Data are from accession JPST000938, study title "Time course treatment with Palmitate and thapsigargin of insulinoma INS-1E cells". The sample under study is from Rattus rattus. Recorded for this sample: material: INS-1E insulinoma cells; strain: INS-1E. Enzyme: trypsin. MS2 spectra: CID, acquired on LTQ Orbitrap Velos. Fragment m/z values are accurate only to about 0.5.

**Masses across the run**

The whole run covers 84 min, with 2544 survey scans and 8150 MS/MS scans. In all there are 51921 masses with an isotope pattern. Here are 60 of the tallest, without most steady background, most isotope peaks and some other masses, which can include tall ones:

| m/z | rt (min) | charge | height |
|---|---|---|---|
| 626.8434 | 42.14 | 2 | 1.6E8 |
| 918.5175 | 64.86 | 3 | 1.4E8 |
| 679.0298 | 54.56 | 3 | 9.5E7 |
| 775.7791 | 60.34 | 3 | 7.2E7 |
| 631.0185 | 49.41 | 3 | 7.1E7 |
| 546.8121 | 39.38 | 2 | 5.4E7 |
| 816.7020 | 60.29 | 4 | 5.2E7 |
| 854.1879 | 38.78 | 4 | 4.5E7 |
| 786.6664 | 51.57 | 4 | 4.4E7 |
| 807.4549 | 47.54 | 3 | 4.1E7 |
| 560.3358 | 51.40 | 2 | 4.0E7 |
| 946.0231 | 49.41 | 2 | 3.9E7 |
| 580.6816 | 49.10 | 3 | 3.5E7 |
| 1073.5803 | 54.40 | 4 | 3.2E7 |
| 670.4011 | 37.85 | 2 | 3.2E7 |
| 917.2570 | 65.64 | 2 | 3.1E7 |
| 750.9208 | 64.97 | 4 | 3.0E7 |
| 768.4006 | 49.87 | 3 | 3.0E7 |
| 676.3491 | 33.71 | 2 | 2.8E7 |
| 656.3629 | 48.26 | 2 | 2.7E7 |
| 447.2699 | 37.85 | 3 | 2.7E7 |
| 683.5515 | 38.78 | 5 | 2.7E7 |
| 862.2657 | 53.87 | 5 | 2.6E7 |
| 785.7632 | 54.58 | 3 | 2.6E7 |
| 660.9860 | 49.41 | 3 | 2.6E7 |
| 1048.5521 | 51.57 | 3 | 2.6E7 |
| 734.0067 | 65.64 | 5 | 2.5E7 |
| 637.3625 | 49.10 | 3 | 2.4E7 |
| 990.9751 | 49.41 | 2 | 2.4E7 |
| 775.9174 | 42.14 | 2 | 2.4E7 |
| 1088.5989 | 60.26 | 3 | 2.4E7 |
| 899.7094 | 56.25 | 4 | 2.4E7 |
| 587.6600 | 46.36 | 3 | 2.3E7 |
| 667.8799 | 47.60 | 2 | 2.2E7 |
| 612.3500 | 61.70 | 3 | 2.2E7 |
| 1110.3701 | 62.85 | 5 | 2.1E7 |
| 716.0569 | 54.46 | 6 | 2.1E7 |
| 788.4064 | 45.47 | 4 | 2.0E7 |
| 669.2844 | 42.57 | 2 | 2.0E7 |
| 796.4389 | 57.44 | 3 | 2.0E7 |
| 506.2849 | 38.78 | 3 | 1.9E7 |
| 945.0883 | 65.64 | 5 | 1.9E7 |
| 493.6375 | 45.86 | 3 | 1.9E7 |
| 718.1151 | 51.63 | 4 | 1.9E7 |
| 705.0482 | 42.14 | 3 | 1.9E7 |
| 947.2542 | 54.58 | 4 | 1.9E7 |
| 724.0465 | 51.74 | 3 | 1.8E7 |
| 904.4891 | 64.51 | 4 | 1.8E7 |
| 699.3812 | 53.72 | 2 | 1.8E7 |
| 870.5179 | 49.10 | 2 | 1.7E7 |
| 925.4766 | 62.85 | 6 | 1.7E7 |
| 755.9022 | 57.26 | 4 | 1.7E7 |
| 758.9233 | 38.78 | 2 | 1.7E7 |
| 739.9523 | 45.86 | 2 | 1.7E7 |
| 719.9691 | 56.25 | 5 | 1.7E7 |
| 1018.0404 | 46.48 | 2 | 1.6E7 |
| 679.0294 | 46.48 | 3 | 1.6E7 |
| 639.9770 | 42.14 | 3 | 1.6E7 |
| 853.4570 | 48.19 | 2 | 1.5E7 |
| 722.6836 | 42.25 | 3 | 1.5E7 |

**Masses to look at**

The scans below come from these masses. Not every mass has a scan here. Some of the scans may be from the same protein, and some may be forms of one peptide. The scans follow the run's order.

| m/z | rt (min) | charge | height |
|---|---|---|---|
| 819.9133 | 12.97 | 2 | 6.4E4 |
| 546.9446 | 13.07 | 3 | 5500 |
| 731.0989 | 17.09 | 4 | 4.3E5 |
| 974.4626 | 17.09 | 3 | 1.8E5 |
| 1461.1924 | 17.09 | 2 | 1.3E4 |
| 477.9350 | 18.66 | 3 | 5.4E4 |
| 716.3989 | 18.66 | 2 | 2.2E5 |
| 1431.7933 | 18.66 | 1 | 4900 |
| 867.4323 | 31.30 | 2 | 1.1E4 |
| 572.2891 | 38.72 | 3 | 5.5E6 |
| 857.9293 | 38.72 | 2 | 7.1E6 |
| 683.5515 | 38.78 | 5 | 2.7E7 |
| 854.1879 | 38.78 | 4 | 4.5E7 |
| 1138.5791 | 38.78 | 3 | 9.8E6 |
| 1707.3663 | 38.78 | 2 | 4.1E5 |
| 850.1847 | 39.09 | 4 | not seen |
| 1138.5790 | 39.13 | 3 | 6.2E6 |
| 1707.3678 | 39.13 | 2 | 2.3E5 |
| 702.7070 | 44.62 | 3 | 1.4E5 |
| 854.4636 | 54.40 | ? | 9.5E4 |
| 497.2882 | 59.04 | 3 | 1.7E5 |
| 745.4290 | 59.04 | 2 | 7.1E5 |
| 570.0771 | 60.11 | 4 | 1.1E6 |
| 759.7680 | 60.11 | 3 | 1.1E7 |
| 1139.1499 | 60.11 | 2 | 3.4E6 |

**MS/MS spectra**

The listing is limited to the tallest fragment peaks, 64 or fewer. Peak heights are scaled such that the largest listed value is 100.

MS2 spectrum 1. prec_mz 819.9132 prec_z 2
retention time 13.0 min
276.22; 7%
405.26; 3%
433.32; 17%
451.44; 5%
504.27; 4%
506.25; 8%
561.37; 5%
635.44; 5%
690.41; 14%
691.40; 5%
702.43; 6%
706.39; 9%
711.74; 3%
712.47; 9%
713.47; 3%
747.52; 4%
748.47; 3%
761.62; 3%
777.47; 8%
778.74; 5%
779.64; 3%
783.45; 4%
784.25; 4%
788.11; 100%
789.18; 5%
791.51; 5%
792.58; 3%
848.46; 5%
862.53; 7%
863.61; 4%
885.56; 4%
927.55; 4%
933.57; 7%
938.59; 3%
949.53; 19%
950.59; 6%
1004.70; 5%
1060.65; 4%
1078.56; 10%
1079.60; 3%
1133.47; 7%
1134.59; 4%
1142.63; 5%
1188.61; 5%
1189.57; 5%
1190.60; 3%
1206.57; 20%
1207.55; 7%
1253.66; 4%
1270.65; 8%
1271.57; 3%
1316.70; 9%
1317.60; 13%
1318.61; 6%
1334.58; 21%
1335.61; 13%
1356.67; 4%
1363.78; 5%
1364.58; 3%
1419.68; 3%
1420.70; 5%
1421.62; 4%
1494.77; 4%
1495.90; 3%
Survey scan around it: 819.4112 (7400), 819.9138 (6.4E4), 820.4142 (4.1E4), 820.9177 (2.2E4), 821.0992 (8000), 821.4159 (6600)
Explained peaks:
| m/z | ion |
|---|---|
| 276.22 | y2 +TR |
| 506.25 | y4 +TE |
| 635.44 | y5 +E |
| 706.39 | y6 +A |
| 777.47 | y7 +A |
| 848.46 | y8 +A |
| 949.53 | y9 +T |
| 1078.56 | y10 +E |
| 1206.57 | y11 +Q |
| 433.32 | b1 +(+304.21)-Q |
| 561.37 | b2 +Q |
| 690.41 | b3 +E |
| 791.51 | b4 +T |
| 862.53 | b5 +A |
| 933.57 | b6 +A |
| 1004.70 | b7 +A |
| 1363.78 | b10 +ETE |
| 1188.61 | y11-H2O |
| 691.40 | b3 13C |
| 863.61 | b5 13C |
| 950.59 | y9 13C |
| 1079.60 | y10 13C |
| 1207.55 | y11 13C |
| 1364.58 | b10 13C |
Rank 1: (+304.21)-QQETAAAETETR (very high, 99%)

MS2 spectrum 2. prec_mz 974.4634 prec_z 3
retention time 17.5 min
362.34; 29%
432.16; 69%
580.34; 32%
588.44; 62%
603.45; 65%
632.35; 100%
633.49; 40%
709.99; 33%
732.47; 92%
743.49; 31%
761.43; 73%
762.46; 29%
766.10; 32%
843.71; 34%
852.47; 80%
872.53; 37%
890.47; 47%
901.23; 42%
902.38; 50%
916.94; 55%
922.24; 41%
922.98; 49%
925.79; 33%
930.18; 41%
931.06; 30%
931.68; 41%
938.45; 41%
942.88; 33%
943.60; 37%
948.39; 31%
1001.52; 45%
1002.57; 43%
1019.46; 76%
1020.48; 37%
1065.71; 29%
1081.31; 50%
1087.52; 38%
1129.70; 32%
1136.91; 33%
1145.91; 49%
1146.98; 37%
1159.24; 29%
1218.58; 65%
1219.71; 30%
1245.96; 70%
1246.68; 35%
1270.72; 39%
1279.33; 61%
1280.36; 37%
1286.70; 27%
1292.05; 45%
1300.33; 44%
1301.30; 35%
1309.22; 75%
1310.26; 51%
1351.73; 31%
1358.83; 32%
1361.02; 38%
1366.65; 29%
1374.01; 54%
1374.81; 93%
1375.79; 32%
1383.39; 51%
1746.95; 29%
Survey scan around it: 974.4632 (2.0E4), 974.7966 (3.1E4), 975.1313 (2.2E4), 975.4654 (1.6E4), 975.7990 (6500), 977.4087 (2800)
Explained peaks:
| m/z | ion |
|---|---|
| 432.16 | y3 +QER |
| 632.35 | y5 +AE |
| 761.43 | y6 +E |
| 890.47 | y7 +E |
| 1019.46 | y8 +E |
| 588.44 | y9++ +R |
| 709.99 | y11++ +NE |
| 852.47 | y13++ +RE |
| 916.94 | y14++ +E |
| 362.34 | b1 +(+304.21)-G |
| 603.45 | b3 +LQ |
| 732.47 | b4 +E |
| 1218.58 | b8 |
| 1374.81 | b9 +R |
| 1746.95 | b12 +ENE |
| 1081.31 | b15++ +REE |
| 1145.91 | b16++ +E |
| 1245.96 | b18++ +AE |
| 1286.70 | y10-H2O |
| 633.49 | y5 13C |
| 762.46 | y6 13C |
| 1020.48 | y8 13C |
| 1219.71 | b8 13C |
| 1375.79 | b9 13C |
Rank 1: (+304.21)-GLQETQQERENEREEEAEQER (very high, 99%)

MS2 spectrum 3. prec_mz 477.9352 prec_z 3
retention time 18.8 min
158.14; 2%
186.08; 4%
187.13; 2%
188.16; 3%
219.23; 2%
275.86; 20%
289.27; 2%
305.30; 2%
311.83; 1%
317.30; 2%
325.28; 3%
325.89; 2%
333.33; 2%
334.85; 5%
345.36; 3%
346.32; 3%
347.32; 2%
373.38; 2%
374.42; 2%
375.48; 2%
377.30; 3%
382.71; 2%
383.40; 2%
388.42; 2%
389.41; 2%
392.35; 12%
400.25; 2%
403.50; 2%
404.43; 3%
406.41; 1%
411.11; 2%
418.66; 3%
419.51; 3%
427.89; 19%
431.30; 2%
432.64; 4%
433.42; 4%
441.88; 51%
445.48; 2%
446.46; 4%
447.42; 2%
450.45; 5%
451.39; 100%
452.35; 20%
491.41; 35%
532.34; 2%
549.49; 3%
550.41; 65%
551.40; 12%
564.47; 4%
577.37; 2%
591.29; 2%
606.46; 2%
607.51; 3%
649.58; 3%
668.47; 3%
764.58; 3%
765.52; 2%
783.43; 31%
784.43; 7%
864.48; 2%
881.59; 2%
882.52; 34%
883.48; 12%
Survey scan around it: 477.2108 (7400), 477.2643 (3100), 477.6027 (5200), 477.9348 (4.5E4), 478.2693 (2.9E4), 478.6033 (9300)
Explained peaks:
| m/z | ion |
|---|---|
| 451.39 | y1 +K(+304.21) |
| 550.41 | y2 +V |
| 275.86 | y2++ |
| 649.58 | y3 +V |
| 325.28 | y3++ |
| 764.58 | y4 +D |
| 668.47 | b3 +(+304.21)-M(+15.99)DT |
| 783.43 | b4 +D |
| 392.35 | b4++ |
| 882.52 | b5 +V |
| 441.88 | b5++ |
| 551.40 | y2 13C |
| 765.52 | y4 13C |
| 784.43 | b4 13C |
| 883.48 | b5 13C |
Rank 1: (+304.21)-M(+15.99)DTDVVK(+304.21) (very high, 99%)

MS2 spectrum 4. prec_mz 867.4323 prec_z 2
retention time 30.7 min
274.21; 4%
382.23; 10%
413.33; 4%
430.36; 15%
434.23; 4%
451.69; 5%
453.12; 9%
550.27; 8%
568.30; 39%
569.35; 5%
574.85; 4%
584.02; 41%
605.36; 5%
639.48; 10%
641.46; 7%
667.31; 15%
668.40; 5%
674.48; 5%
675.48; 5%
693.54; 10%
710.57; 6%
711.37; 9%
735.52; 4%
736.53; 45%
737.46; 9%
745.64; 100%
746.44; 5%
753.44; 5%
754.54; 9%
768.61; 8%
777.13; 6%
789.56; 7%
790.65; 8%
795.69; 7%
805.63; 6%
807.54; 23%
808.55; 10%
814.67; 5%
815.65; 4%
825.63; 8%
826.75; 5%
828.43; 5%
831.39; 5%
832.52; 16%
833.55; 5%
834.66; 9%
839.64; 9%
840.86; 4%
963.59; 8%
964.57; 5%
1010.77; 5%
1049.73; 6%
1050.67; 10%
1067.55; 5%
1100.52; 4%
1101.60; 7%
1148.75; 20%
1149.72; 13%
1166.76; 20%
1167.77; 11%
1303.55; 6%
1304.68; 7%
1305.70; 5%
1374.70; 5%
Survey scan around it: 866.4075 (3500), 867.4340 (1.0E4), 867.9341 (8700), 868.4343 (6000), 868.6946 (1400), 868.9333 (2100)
Explained peaks:
| m/z | ion |
|---|---|
| 274.21 | y2 +VR |
| 430.36 | y3 +R |
| 1166.76 | y10 |
| 584.02 | y10++ |
| 641.46 | y11++ +D |
| 745.64 | y13++ +HA |
| 382.23 | b3 +(+42.01)-SDH |
| 453.12 | b4 +A |
| 568.30 | b5 +D |
| 667.31 | b6 +V |
| 754.54 | b7 +S |
| 1304.68 | b12 |
| 413.33 | y3-NH3 |
| 753.44 | y6-NH3 |
| 963.59 | y8-NH3 |
| 1049.73 | y9-H2O |
| 1050.67 | y9-NH3 |
| 1148.75 | y10-H2O |
| 736.53 | y13-H2O++ |
| 550.27 | b5-H2O |
| 639.48 | a6 |
| 569.35 | b5 13C |
| 668.40 | b6 13C |
| 1167.77 | y10 13C |
| 1305.70 | b12 13C |
Rank 1: (+42.01)-SDHADVSLPPQDRVR (very high, 99%)

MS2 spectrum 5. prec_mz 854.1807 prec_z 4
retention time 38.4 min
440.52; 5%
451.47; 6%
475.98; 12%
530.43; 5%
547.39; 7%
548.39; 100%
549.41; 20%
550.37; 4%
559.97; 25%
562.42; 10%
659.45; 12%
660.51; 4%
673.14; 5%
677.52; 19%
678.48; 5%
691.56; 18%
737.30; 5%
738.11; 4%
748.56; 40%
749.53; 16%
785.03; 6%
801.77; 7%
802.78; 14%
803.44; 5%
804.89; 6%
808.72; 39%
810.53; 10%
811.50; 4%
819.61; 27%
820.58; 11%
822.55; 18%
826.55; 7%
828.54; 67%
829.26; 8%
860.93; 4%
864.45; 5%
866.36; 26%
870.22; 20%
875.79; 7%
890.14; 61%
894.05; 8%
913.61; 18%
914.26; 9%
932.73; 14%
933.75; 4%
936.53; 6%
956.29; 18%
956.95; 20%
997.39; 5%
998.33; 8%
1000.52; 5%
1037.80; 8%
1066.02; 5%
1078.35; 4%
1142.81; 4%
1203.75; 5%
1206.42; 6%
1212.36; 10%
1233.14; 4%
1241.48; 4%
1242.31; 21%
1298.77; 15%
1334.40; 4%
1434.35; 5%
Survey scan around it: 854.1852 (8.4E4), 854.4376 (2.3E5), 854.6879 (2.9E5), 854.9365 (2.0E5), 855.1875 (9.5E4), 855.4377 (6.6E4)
Explained peaks:
| m/z | ion |
|---|---|
| 451.47 | y1 +K(+304.21) |
| 548.39 | y2 +P |
| 677.52 | y3 +E |
| 748.56 | y4 +A |
| 819.61 | y5 +A |
| 808.72 | b2 +(+304.21)-K(+304.21)A |
| 440.52 | b3++ +A |
| 475.98 | b4++ +A |
| 559.97 | b6++ +PA |
| 673.14 | b8++ +PE |
| 875.79 | b11++ +EEM(+15.99) |
| 1206.42 | b16++ |
| 530.43 | y2-H2O |
| 659.45 | y3-H2O |
| 932.73 | y6 or b4-H2O |
| 549.41 | y2 13C |
| 678.48 | y3 13C |
| 749.53 | y4 13C |
| 820.58 | y5 13C |
Rank 1: (+304.21)-K(+304.21)AAAPAPEEEM(+15.99)DEC(+57.02)EQALAAEPK(+304.21) (high, 90%)

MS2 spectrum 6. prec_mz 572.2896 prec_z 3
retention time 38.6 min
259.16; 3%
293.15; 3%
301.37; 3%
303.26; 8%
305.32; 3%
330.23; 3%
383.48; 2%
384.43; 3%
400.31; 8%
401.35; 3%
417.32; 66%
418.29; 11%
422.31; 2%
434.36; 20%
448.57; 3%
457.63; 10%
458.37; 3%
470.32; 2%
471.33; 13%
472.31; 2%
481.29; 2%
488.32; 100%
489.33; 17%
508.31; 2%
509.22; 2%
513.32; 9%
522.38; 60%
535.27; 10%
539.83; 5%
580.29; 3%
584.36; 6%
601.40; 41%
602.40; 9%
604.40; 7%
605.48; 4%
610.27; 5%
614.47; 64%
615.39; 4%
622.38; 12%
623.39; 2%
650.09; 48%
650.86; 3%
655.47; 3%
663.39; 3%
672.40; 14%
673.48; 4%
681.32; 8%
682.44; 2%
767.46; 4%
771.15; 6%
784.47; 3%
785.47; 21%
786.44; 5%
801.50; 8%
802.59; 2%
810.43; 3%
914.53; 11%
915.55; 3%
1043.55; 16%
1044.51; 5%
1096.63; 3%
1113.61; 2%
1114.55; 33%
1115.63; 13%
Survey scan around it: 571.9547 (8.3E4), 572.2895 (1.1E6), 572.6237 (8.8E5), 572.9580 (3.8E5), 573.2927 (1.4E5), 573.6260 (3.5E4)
Explained peaks:
| m/z | ion |
|---|---|
| 303.26 | y2 +QR |
| 417.32 | y3 +N |
| 488.32 | y4 +A |
| 601.40 | y5 +L |
| 301.37 | y5++ |
| 672.40 | y6 +A |
| 801.50 | y7 +E |
| 434.36 | b1 +(+304.21)-E |
| 535.27 | b2 +T |
| 622.38 | b3 +S |
| 785.47 | b4 +Y |
| 914.53 | b5 +E |
| 1043.55 | b6 +E |
| 522.38 | b6++ |
| 1114.55 | b7 +A |
| 614.47 | b8++ +L |
| 650.09 | b9++ +A |
| 400.31 | y3-NH3 |
| 470.32 | y4-H2O |
| 471.33 | y4-NH3 |
| 584.36 | y5-NH3 |
| 784.47 | y7-NH3 |
| 604.40 | b3-H2O |
| 767.46 | b4-H2O |
| 513.32 | b6-H2O++ |
| 1096.63 | b7-H2O |
| 418.29 | y3 13C |
| 472.31 | y4-NH3 13C |
| 489.33 | y4 13C |
| 602.40 | y5 13C |
| 623.39 | b3 13C |
| 673.48 | y6 13C |
| 786.44 | b4 13C |
| 802.59 | y7 13C |
| 915.55 | b5 13C |
| 1044.51 | b6 13C |
| 1115.63 | b7 13C |
Rank 1: (+304.21)-ETSYEEALANQR (very high, 99%)

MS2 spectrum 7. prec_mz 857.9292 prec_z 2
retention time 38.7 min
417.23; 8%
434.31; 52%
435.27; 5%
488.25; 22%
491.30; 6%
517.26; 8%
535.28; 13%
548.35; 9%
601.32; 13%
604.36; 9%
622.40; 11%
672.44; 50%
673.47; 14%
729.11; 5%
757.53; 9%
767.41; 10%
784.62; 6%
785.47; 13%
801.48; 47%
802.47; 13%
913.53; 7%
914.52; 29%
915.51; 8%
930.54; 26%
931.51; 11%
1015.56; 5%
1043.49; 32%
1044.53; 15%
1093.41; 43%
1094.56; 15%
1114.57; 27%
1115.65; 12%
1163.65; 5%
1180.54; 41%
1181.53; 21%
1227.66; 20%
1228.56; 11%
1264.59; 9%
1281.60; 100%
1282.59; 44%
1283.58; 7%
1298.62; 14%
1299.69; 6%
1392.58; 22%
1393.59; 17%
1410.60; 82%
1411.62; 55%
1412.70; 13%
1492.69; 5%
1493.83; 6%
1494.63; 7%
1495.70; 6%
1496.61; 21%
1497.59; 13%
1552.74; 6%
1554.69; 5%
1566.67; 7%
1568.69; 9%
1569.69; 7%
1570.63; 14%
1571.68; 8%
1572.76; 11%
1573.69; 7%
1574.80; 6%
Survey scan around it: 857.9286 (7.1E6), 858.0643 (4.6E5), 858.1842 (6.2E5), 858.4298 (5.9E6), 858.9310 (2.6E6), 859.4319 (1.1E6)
The same neutral mass as scan 6, in a different charge state and at about the same time. Shared peaks include scan 6's b5, b6, b7, y3, y4, y5, y6 and y7.
Explained peaks:
| m/z | ion |
|---|---|
| 417.23 | y3 +NQR |
| 488.25 | y4 +A |
| 601.32 | y5 +L |
| 672.44 | y6 +A |
| 801.48 | y7 +E |
| 930.54 | y8 +E |
| 1093.41 | y9 +Y |
| 1180.54 | y10 +S |
| 1281.60 | y11 +T |
| 434.31 | b1 +(+304.21)-E |
| 535.28 | b2 +T |
| 622.40 | b3 +S |
| 785.47 | b4 +Y |
| 914.52 | b5 +E |
| 1043.49 | b6 +E |
| 1114.57 | b7 +A |
| 1227.66 | b8 +L |
| 1298.62 | b9 +A |
| 913.53 | y8-NH3 |
| 1163.65 | y10-NH3 |
| 1264.59 | y11-NH3 |
| 517.26 | b2-H2O |
| 604.36 | b3-H2O |
| 767.41 | b4-H2O |
| 757.53 | a4 |
| 1015.56 | a6 |
| 435.27 | b1 13C |
| 673.47 | y6 13C |
| 802.47 | y7 13C |
| 915.51 | b5 13C |
| 931.51 | y8 13C |
| 1044.53 | b6 13C |
| 1094.56 | y9 13C |
| 1115.65 | b7 13C |
| 1181.53 | y10 13C |
| 1228.56 | b8 13C |
| 1282.59 | y11 13C |
| 1299.69 | b9 13C |
Rank 1: (+304.21)-ETSYEEALANQR (very high, 99%)

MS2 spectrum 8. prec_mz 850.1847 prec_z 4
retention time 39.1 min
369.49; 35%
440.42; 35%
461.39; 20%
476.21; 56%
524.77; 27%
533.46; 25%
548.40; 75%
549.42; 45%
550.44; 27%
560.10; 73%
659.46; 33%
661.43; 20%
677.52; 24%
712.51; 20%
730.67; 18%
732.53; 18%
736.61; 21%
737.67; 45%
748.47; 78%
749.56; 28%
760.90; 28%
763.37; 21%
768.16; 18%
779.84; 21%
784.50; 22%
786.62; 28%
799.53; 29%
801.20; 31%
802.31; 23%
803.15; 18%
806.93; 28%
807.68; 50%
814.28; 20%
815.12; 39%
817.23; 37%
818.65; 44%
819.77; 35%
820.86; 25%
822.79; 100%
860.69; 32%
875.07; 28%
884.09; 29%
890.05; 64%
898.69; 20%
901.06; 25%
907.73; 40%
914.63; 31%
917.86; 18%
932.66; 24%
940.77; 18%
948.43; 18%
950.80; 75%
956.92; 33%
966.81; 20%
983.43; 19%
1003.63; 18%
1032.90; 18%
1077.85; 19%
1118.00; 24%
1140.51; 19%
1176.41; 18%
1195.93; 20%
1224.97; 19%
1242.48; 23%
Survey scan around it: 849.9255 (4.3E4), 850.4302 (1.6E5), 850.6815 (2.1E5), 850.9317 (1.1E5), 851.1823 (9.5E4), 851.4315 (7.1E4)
Relative to scan 5, the neutral mass is about 15.98 Da lighter. Recurring here: scan 5's b3++, b4++, b6++, y2, y3 and y4.
Explained peaks:
| m/z | ion |
|---|---|
| 548.40 | y2 +PK(+304.21) |
| 677.52 | y3 +E |
| 748.47 | y4 +A |
| 932.66 | y6 +LA |
| 1003.63 | y7 +A |
| 898.69 | y13++ |
| 1140.51 | y17++ |
| 1176.41 | y18++ +A |
| 737.67 | b1 +(+304.21)-K(+304.21) |
| 369.49 | b1++ |
| 440.42 | b3++ +AA |
| 950.80 | b4 +A |
| 476.21 | b4++ |
| 524.77 | b5++ +P |
| 560.10 | b6++ +A |
| 730.67 | y4-H2O |
| 1224.97 | y19++ or b17-H2O++ |
| 749.56 | y4 13C |
Rank 1: (+304.21)-K(+304.21)AAAPAPEEEMDEC(+57.02)EQALAAEPK(+304.21) (very high, 99%)

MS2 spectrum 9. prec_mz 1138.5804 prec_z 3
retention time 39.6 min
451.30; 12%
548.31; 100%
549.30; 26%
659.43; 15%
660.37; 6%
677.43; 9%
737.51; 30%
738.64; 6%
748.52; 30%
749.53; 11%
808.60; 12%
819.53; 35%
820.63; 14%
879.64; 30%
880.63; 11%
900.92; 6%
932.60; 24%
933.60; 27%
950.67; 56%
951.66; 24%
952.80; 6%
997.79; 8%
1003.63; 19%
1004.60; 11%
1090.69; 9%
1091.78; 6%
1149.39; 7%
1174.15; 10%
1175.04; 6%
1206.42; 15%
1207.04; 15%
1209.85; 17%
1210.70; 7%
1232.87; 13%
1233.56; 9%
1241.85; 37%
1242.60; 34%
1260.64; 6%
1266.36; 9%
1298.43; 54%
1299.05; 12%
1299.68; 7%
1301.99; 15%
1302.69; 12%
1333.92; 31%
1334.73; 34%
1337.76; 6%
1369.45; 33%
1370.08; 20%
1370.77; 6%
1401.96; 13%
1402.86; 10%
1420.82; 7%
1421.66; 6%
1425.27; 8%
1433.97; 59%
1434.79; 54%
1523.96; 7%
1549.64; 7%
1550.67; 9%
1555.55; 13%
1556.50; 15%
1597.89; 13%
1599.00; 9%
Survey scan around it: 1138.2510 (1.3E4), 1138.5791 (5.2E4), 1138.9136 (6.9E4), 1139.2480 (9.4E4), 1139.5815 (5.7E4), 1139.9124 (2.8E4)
The same neutral mass as scan 5, in a different charge state. The peaks in common include that scan's b2, b16++, y1, y2, y3, y4 and y5.
Explained peaks:
| m/z | ion |
|---|---|
| 451.30 | y1 +K(+304.21) |
| 548.31 | y2 +P |
| 677.43 | y3 +E |
| 748.52 | y4 +A |
| 819.53 | y5 +A |
| 932.60 | y6 +L |
| 1003.63 | y7 +A |
| 1260.64 | y9 +EQ |
| 1420.82 | y10 +C(+57.02) |
| 737.51 | b1 +(+304.21)-K(+304.21) |
| 808.60 | b2 +A |
| 879.64 | b3 +A |
| 950.67 | b4 +A |
| 997.79 | b13++ |
| 1206.42 | b16++ +C(+57.02)EQ |
| 1241.85 | b17++ +A |
| 1298.43 | b18++ +L |
| 1333.92 | b19++ +A |
| 1369.45 | b20++ +A |
| 1433.97 | b21++ +E |
| 659.43 | y3-H2O |
| 1232.87 | y19++ or b17-H2O++ |
| 549.30 | y2 13C |
| 660.37 | y3-H2O 13C |
| 738.64 | b1 13C |
| 749.53 | y4 13C |
| 820.63 | y5 13C |
| 880.63 | b3 13C |
| 951.66 | b4 13C |
| 1004.60 | y7 13C |
| 1421.66 | y10 13C |
Rank 1: (+304.21)-K(+304.21)AAAPAPEEEM(+15.99)DEC(+57.02)EQALAAEPK(+304.21) (very high, 99%)

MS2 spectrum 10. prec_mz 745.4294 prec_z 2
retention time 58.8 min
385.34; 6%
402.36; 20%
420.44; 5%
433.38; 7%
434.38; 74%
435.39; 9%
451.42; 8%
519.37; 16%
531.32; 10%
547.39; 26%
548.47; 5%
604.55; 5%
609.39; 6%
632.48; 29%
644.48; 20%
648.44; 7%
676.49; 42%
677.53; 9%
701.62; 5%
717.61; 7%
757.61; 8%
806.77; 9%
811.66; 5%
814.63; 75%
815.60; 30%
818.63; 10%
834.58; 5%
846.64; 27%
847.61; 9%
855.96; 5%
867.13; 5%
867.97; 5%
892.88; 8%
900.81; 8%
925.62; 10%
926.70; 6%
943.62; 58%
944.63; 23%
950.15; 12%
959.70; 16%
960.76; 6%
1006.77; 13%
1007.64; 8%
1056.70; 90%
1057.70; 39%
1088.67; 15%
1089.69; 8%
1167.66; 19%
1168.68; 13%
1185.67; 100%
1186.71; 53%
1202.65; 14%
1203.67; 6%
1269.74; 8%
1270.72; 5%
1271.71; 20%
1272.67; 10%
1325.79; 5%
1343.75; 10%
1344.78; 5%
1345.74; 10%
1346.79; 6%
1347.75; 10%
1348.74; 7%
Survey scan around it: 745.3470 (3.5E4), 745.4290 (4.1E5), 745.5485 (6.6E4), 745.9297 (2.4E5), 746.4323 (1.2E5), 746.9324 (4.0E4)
Explained peaks:
| m/z | ion |
|---|---|
| 402.36 | y3 +NIR |
| 531.32 | y4 +E |
| 644.48 | y5 +L |
| 757.61 | y6 +L |
| 814.63 | y7 +G |
| 943.62 | y8 +E |
| 1056.70 | y9 +I |
| 434.38 | b1 +(+304.21)-E |
| 547.39 | b2 +I |
| 676.49 | b3 +E |
| 846.64 | b5 +GL |
| 959.70 | b6 +L |
| 1088.67 | b7 +E |
| 1202.65 | b8 +N |
| 385.34 | y3-NH3 |
| 925.62 | y8-H2O |
| 519.37 | a2 |
| 648.44 | a3 |
| 818.63 | a5 |
| 435.39 | b1 13C |
| 548.47 | b2 13C |
| 677.53 | b3 13C |
| 815.60 | y7 13C |
| 847.61 | b5 13C |
| 926.70 | y8-H2O 13C |
| 944.63 | y8 13C |
| 960.76 | b6 13C |
| 1057.70 | y9 13C |
| 1089.69 | b7 13C |
| 1203.67 | b8 13C |
Rank 1: (+304.21)-EIEGLLENIR (very high, 99%)

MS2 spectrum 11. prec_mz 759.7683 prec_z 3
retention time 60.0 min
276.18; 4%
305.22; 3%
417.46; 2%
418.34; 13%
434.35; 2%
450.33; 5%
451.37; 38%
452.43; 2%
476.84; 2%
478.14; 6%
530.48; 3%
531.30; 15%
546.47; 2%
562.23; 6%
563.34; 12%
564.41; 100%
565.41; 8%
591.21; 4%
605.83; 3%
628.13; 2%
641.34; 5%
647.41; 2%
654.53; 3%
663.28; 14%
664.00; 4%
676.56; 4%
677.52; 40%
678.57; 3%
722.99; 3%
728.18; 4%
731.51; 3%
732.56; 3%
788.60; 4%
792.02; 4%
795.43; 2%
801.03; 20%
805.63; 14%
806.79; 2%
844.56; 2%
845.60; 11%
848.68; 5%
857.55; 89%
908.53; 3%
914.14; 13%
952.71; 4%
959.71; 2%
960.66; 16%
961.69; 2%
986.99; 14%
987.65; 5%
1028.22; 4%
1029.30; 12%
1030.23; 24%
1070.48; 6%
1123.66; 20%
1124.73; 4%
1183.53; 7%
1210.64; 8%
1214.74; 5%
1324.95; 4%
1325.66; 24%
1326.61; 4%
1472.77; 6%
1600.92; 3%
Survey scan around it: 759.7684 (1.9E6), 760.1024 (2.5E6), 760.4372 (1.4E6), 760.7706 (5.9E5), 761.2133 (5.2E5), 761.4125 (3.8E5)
Explained peaks:
| m/z | ion |
|---|---|
| 451.37 | y1 +K(+304.21) |
| 564.41 | y2 +I |
| 677.52 | y3 +I |
| 805.63 | y4 +Q |
| 952.71 | y5 +F |
| 476.84 | y5++ |
| 418.34 | b1 +(+304.21)-I |
| 531.30 | b2 +I |
| 845.60 | b5 +SNL |
| 960.66 | b6 +D |
| 1123.66 | b7 +Y |
| 1210.64 | b8 +S |
| 605.83 | b8++ |
| 1325.66 | b9 +D |
| 663.28 | b9++ |
| 1472.77 | b10 +F |
| 1600.92 | b11 +Q |
| 801.03 | b11++ |
| 857.55 | b12++ +I |
| 914.14 | b13++ +I |
| 434.35 | y1-NH3 |
| 546.47 | y2-H2O |
| 788.60 | y4-NH3 |
| 654.53 | b9-H2O++ |
| 792.02 | b11-H2O++ |
| 452.43 | y1 13C |
| 565.41 | y2 13C |
| 678.57 | y3 13C |
| 806.79 | y4 13C |
| 961.69 | b6 13C |
| 1124.73 | b7 13C |
| 1326.61 | b9 13C |
Rank 1: (+304.21)-IISNLDYSDFQIIK(+304.21) (very high, 99%)

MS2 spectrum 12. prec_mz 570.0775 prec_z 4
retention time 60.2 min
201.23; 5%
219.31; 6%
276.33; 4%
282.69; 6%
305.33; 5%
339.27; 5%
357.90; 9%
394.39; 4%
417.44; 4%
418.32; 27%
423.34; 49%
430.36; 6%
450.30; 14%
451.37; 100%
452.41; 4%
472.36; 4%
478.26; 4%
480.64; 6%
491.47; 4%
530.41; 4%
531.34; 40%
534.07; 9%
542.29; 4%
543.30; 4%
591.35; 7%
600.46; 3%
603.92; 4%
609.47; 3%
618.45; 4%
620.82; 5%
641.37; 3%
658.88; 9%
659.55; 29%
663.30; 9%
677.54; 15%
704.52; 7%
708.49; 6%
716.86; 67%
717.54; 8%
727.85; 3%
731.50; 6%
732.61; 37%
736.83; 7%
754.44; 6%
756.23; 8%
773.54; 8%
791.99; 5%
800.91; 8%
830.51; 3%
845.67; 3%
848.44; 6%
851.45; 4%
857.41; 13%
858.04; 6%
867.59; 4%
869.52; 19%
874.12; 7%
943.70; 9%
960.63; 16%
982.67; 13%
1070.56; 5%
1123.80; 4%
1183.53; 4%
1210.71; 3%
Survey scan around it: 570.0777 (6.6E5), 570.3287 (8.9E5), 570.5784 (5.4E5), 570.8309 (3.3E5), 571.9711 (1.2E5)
The same neutral mass as scan 11, in a different charge state and at about the same time. Recurring here: scan 11's b6, b7, b8, b9++, b11++, b12++, y1 and y3.
Explained peaks:
| m/z | ion |
|---|---|
| 451.37 | y1 +K(+304.21) |
| 677.54 | y3 +II |
| 339.27 | y3++ |
| 716.86 | y9++ |
| 773.54 | y10++ +L |
| 830.51 | y11++ +N |
| 874.12 | y12++ +S |
| 418.32 | b1 +(+304.21)-I |
| 531.34 | b2 +I |
| 618.45 | b3 +S |
| 732.61 | b4 +N |
| 845.67 | b5 +L |
| 423.34 | b5++ |
| 960.63 | b6 +D |
| 1123.80 | b7 +Y |
| 1210.71 | b8 +S |
| 663.30 | b9++ +D |
| 800.91 | b11++ +FQ |
| 857.41 | b12++ +I |
| 600.46 | b3-H2O |
| 791.99 | b11-H2O++ |
| 704.52 | a4 |
| 659.55 | y8++ or y3-H2O |
| 452.41 | y1 13C |
Rank 1: (+304.21)-IISNLDYSDFQIIK(+304.21) (very high, 99%)

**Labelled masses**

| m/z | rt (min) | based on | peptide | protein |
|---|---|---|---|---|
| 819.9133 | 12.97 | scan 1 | (+304.21)-QQETAAAETETR | Vgf |
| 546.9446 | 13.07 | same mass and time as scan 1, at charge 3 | (+304.21)-QQETAAAETETR | Vgf |
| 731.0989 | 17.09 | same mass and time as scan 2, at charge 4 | (+304.21)-GLQETQQERENEREEEAEQER | Vgf |
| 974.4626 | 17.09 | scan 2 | (+304.21)-GLQETQQERENEREEEAEQER | Vgf |
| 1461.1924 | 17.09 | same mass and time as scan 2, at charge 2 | (+304.21)-GLQETQQERENEREEEAEQER | Vgf |
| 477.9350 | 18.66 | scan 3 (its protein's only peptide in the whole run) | (+304.21)-M(+15.99)DTDVVK(+304.21) | Ube2h (rests on one peptide) |
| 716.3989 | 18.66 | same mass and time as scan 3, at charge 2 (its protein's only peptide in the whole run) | (+304.21)-M(+15.99)DTDVVK(+304.21) | Ube2h (rests on one peptide) |
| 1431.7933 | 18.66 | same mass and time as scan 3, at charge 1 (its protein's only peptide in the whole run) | (+304.21)-M(+15.99)DTDVVK(+304.21) | Ube2h (rests on one peptide) |
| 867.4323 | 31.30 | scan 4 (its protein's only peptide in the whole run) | (+42.01)-SDHADVSLPPQDRVR | Stambp (rests on one peptide) |
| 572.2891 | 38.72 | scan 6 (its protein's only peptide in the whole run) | (+304.21)-ETSYEEALANQR | Rrbp1 (rests on one peptide) |
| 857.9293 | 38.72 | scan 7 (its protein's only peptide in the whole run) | (+304.21)-ETSYEEALANQR | Rrbp1 (rests on one peptide) |
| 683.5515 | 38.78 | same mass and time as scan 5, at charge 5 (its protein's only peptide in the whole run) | (+304.21)-K(+304.21)AAAPAPEEEM(+15.99)DEC(+57.02)EQALAAEPK(+304.21) | Eef1g (rests on one peptide) |
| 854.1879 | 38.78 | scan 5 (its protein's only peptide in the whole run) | (+304.21)-K(+304.21)AAAPAPEEEM(+15.99)DEC(+57.02)EQALAAEPK(+304.21) | Eef1g (rests on one peptide) |
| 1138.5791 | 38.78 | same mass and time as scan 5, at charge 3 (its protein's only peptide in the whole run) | (+304.21)-K(+304.21)AAAPAPEEEM(+15.99)DEC(+57.02)EQALAAEPK(+304.21) | Eef1g (rests on one peptide) |
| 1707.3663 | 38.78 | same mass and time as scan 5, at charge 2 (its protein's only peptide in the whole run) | (+304.21)-K(+304.21)AAAPAPEEEM(+15.99)DEC(+57.02)EQALAAEPK(+304.21) | Eef1g (rests on one peptide) |
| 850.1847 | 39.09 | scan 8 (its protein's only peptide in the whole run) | (+304.21)-K(+304.21)AAAPAPEEEMDEC(+57.02)EQALAAEPK(+304.21) | Eef1g (rests on one peptide) |
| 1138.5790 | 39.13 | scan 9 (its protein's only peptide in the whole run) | (+304.21)-K(+304.21)AAAPAPEEEM(+15.99)DEC(+57.02)EQALAAEPK(+304.21) | Eef1g (rests on one peptide) |
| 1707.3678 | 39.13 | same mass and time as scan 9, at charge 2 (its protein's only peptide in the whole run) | (+304.21)-K(+304.21)AAAPAPEEEM(+15.99)DEC(+57.02)EQALAAEPK(+304.21) | Eef1g (rests on one peptide) |
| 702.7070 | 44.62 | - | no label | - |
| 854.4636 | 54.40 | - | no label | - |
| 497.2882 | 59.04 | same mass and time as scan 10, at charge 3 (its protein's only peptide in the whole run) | (+304.21)-EIEGLLENIR | Kif3a (rests on one peptide) |
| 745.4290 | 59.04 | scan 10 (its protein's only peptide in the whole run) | (+304.21)-EIEGLLENIR | Kif3a (rests on one peptide) |
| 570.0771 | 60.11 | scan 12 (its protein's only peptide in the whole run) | (+304.21)-IISNLDYSDFQIIK(+304.21) | Acyp1 (rests on one peptide) |
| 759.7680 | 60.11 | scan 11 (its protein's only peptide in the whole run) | (+304.21)-IISNLDYSDFQIIK(+304.21) | Acyp1 (rests on one peptide) |
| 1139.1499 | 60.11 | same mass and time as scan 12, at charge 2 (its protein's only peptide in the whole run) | (+304.21)-IISNLDYSDFQIIK(+304.21) | Acyp1 (rests on one peptide) |

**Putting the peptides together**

- Scans 1 and 2: 2 peptides of Neurosecretory protein VGF (Vgf, P20156, Rattus norvegicus). These scans cover residues 180-191 and 353-373 of its 617 residues.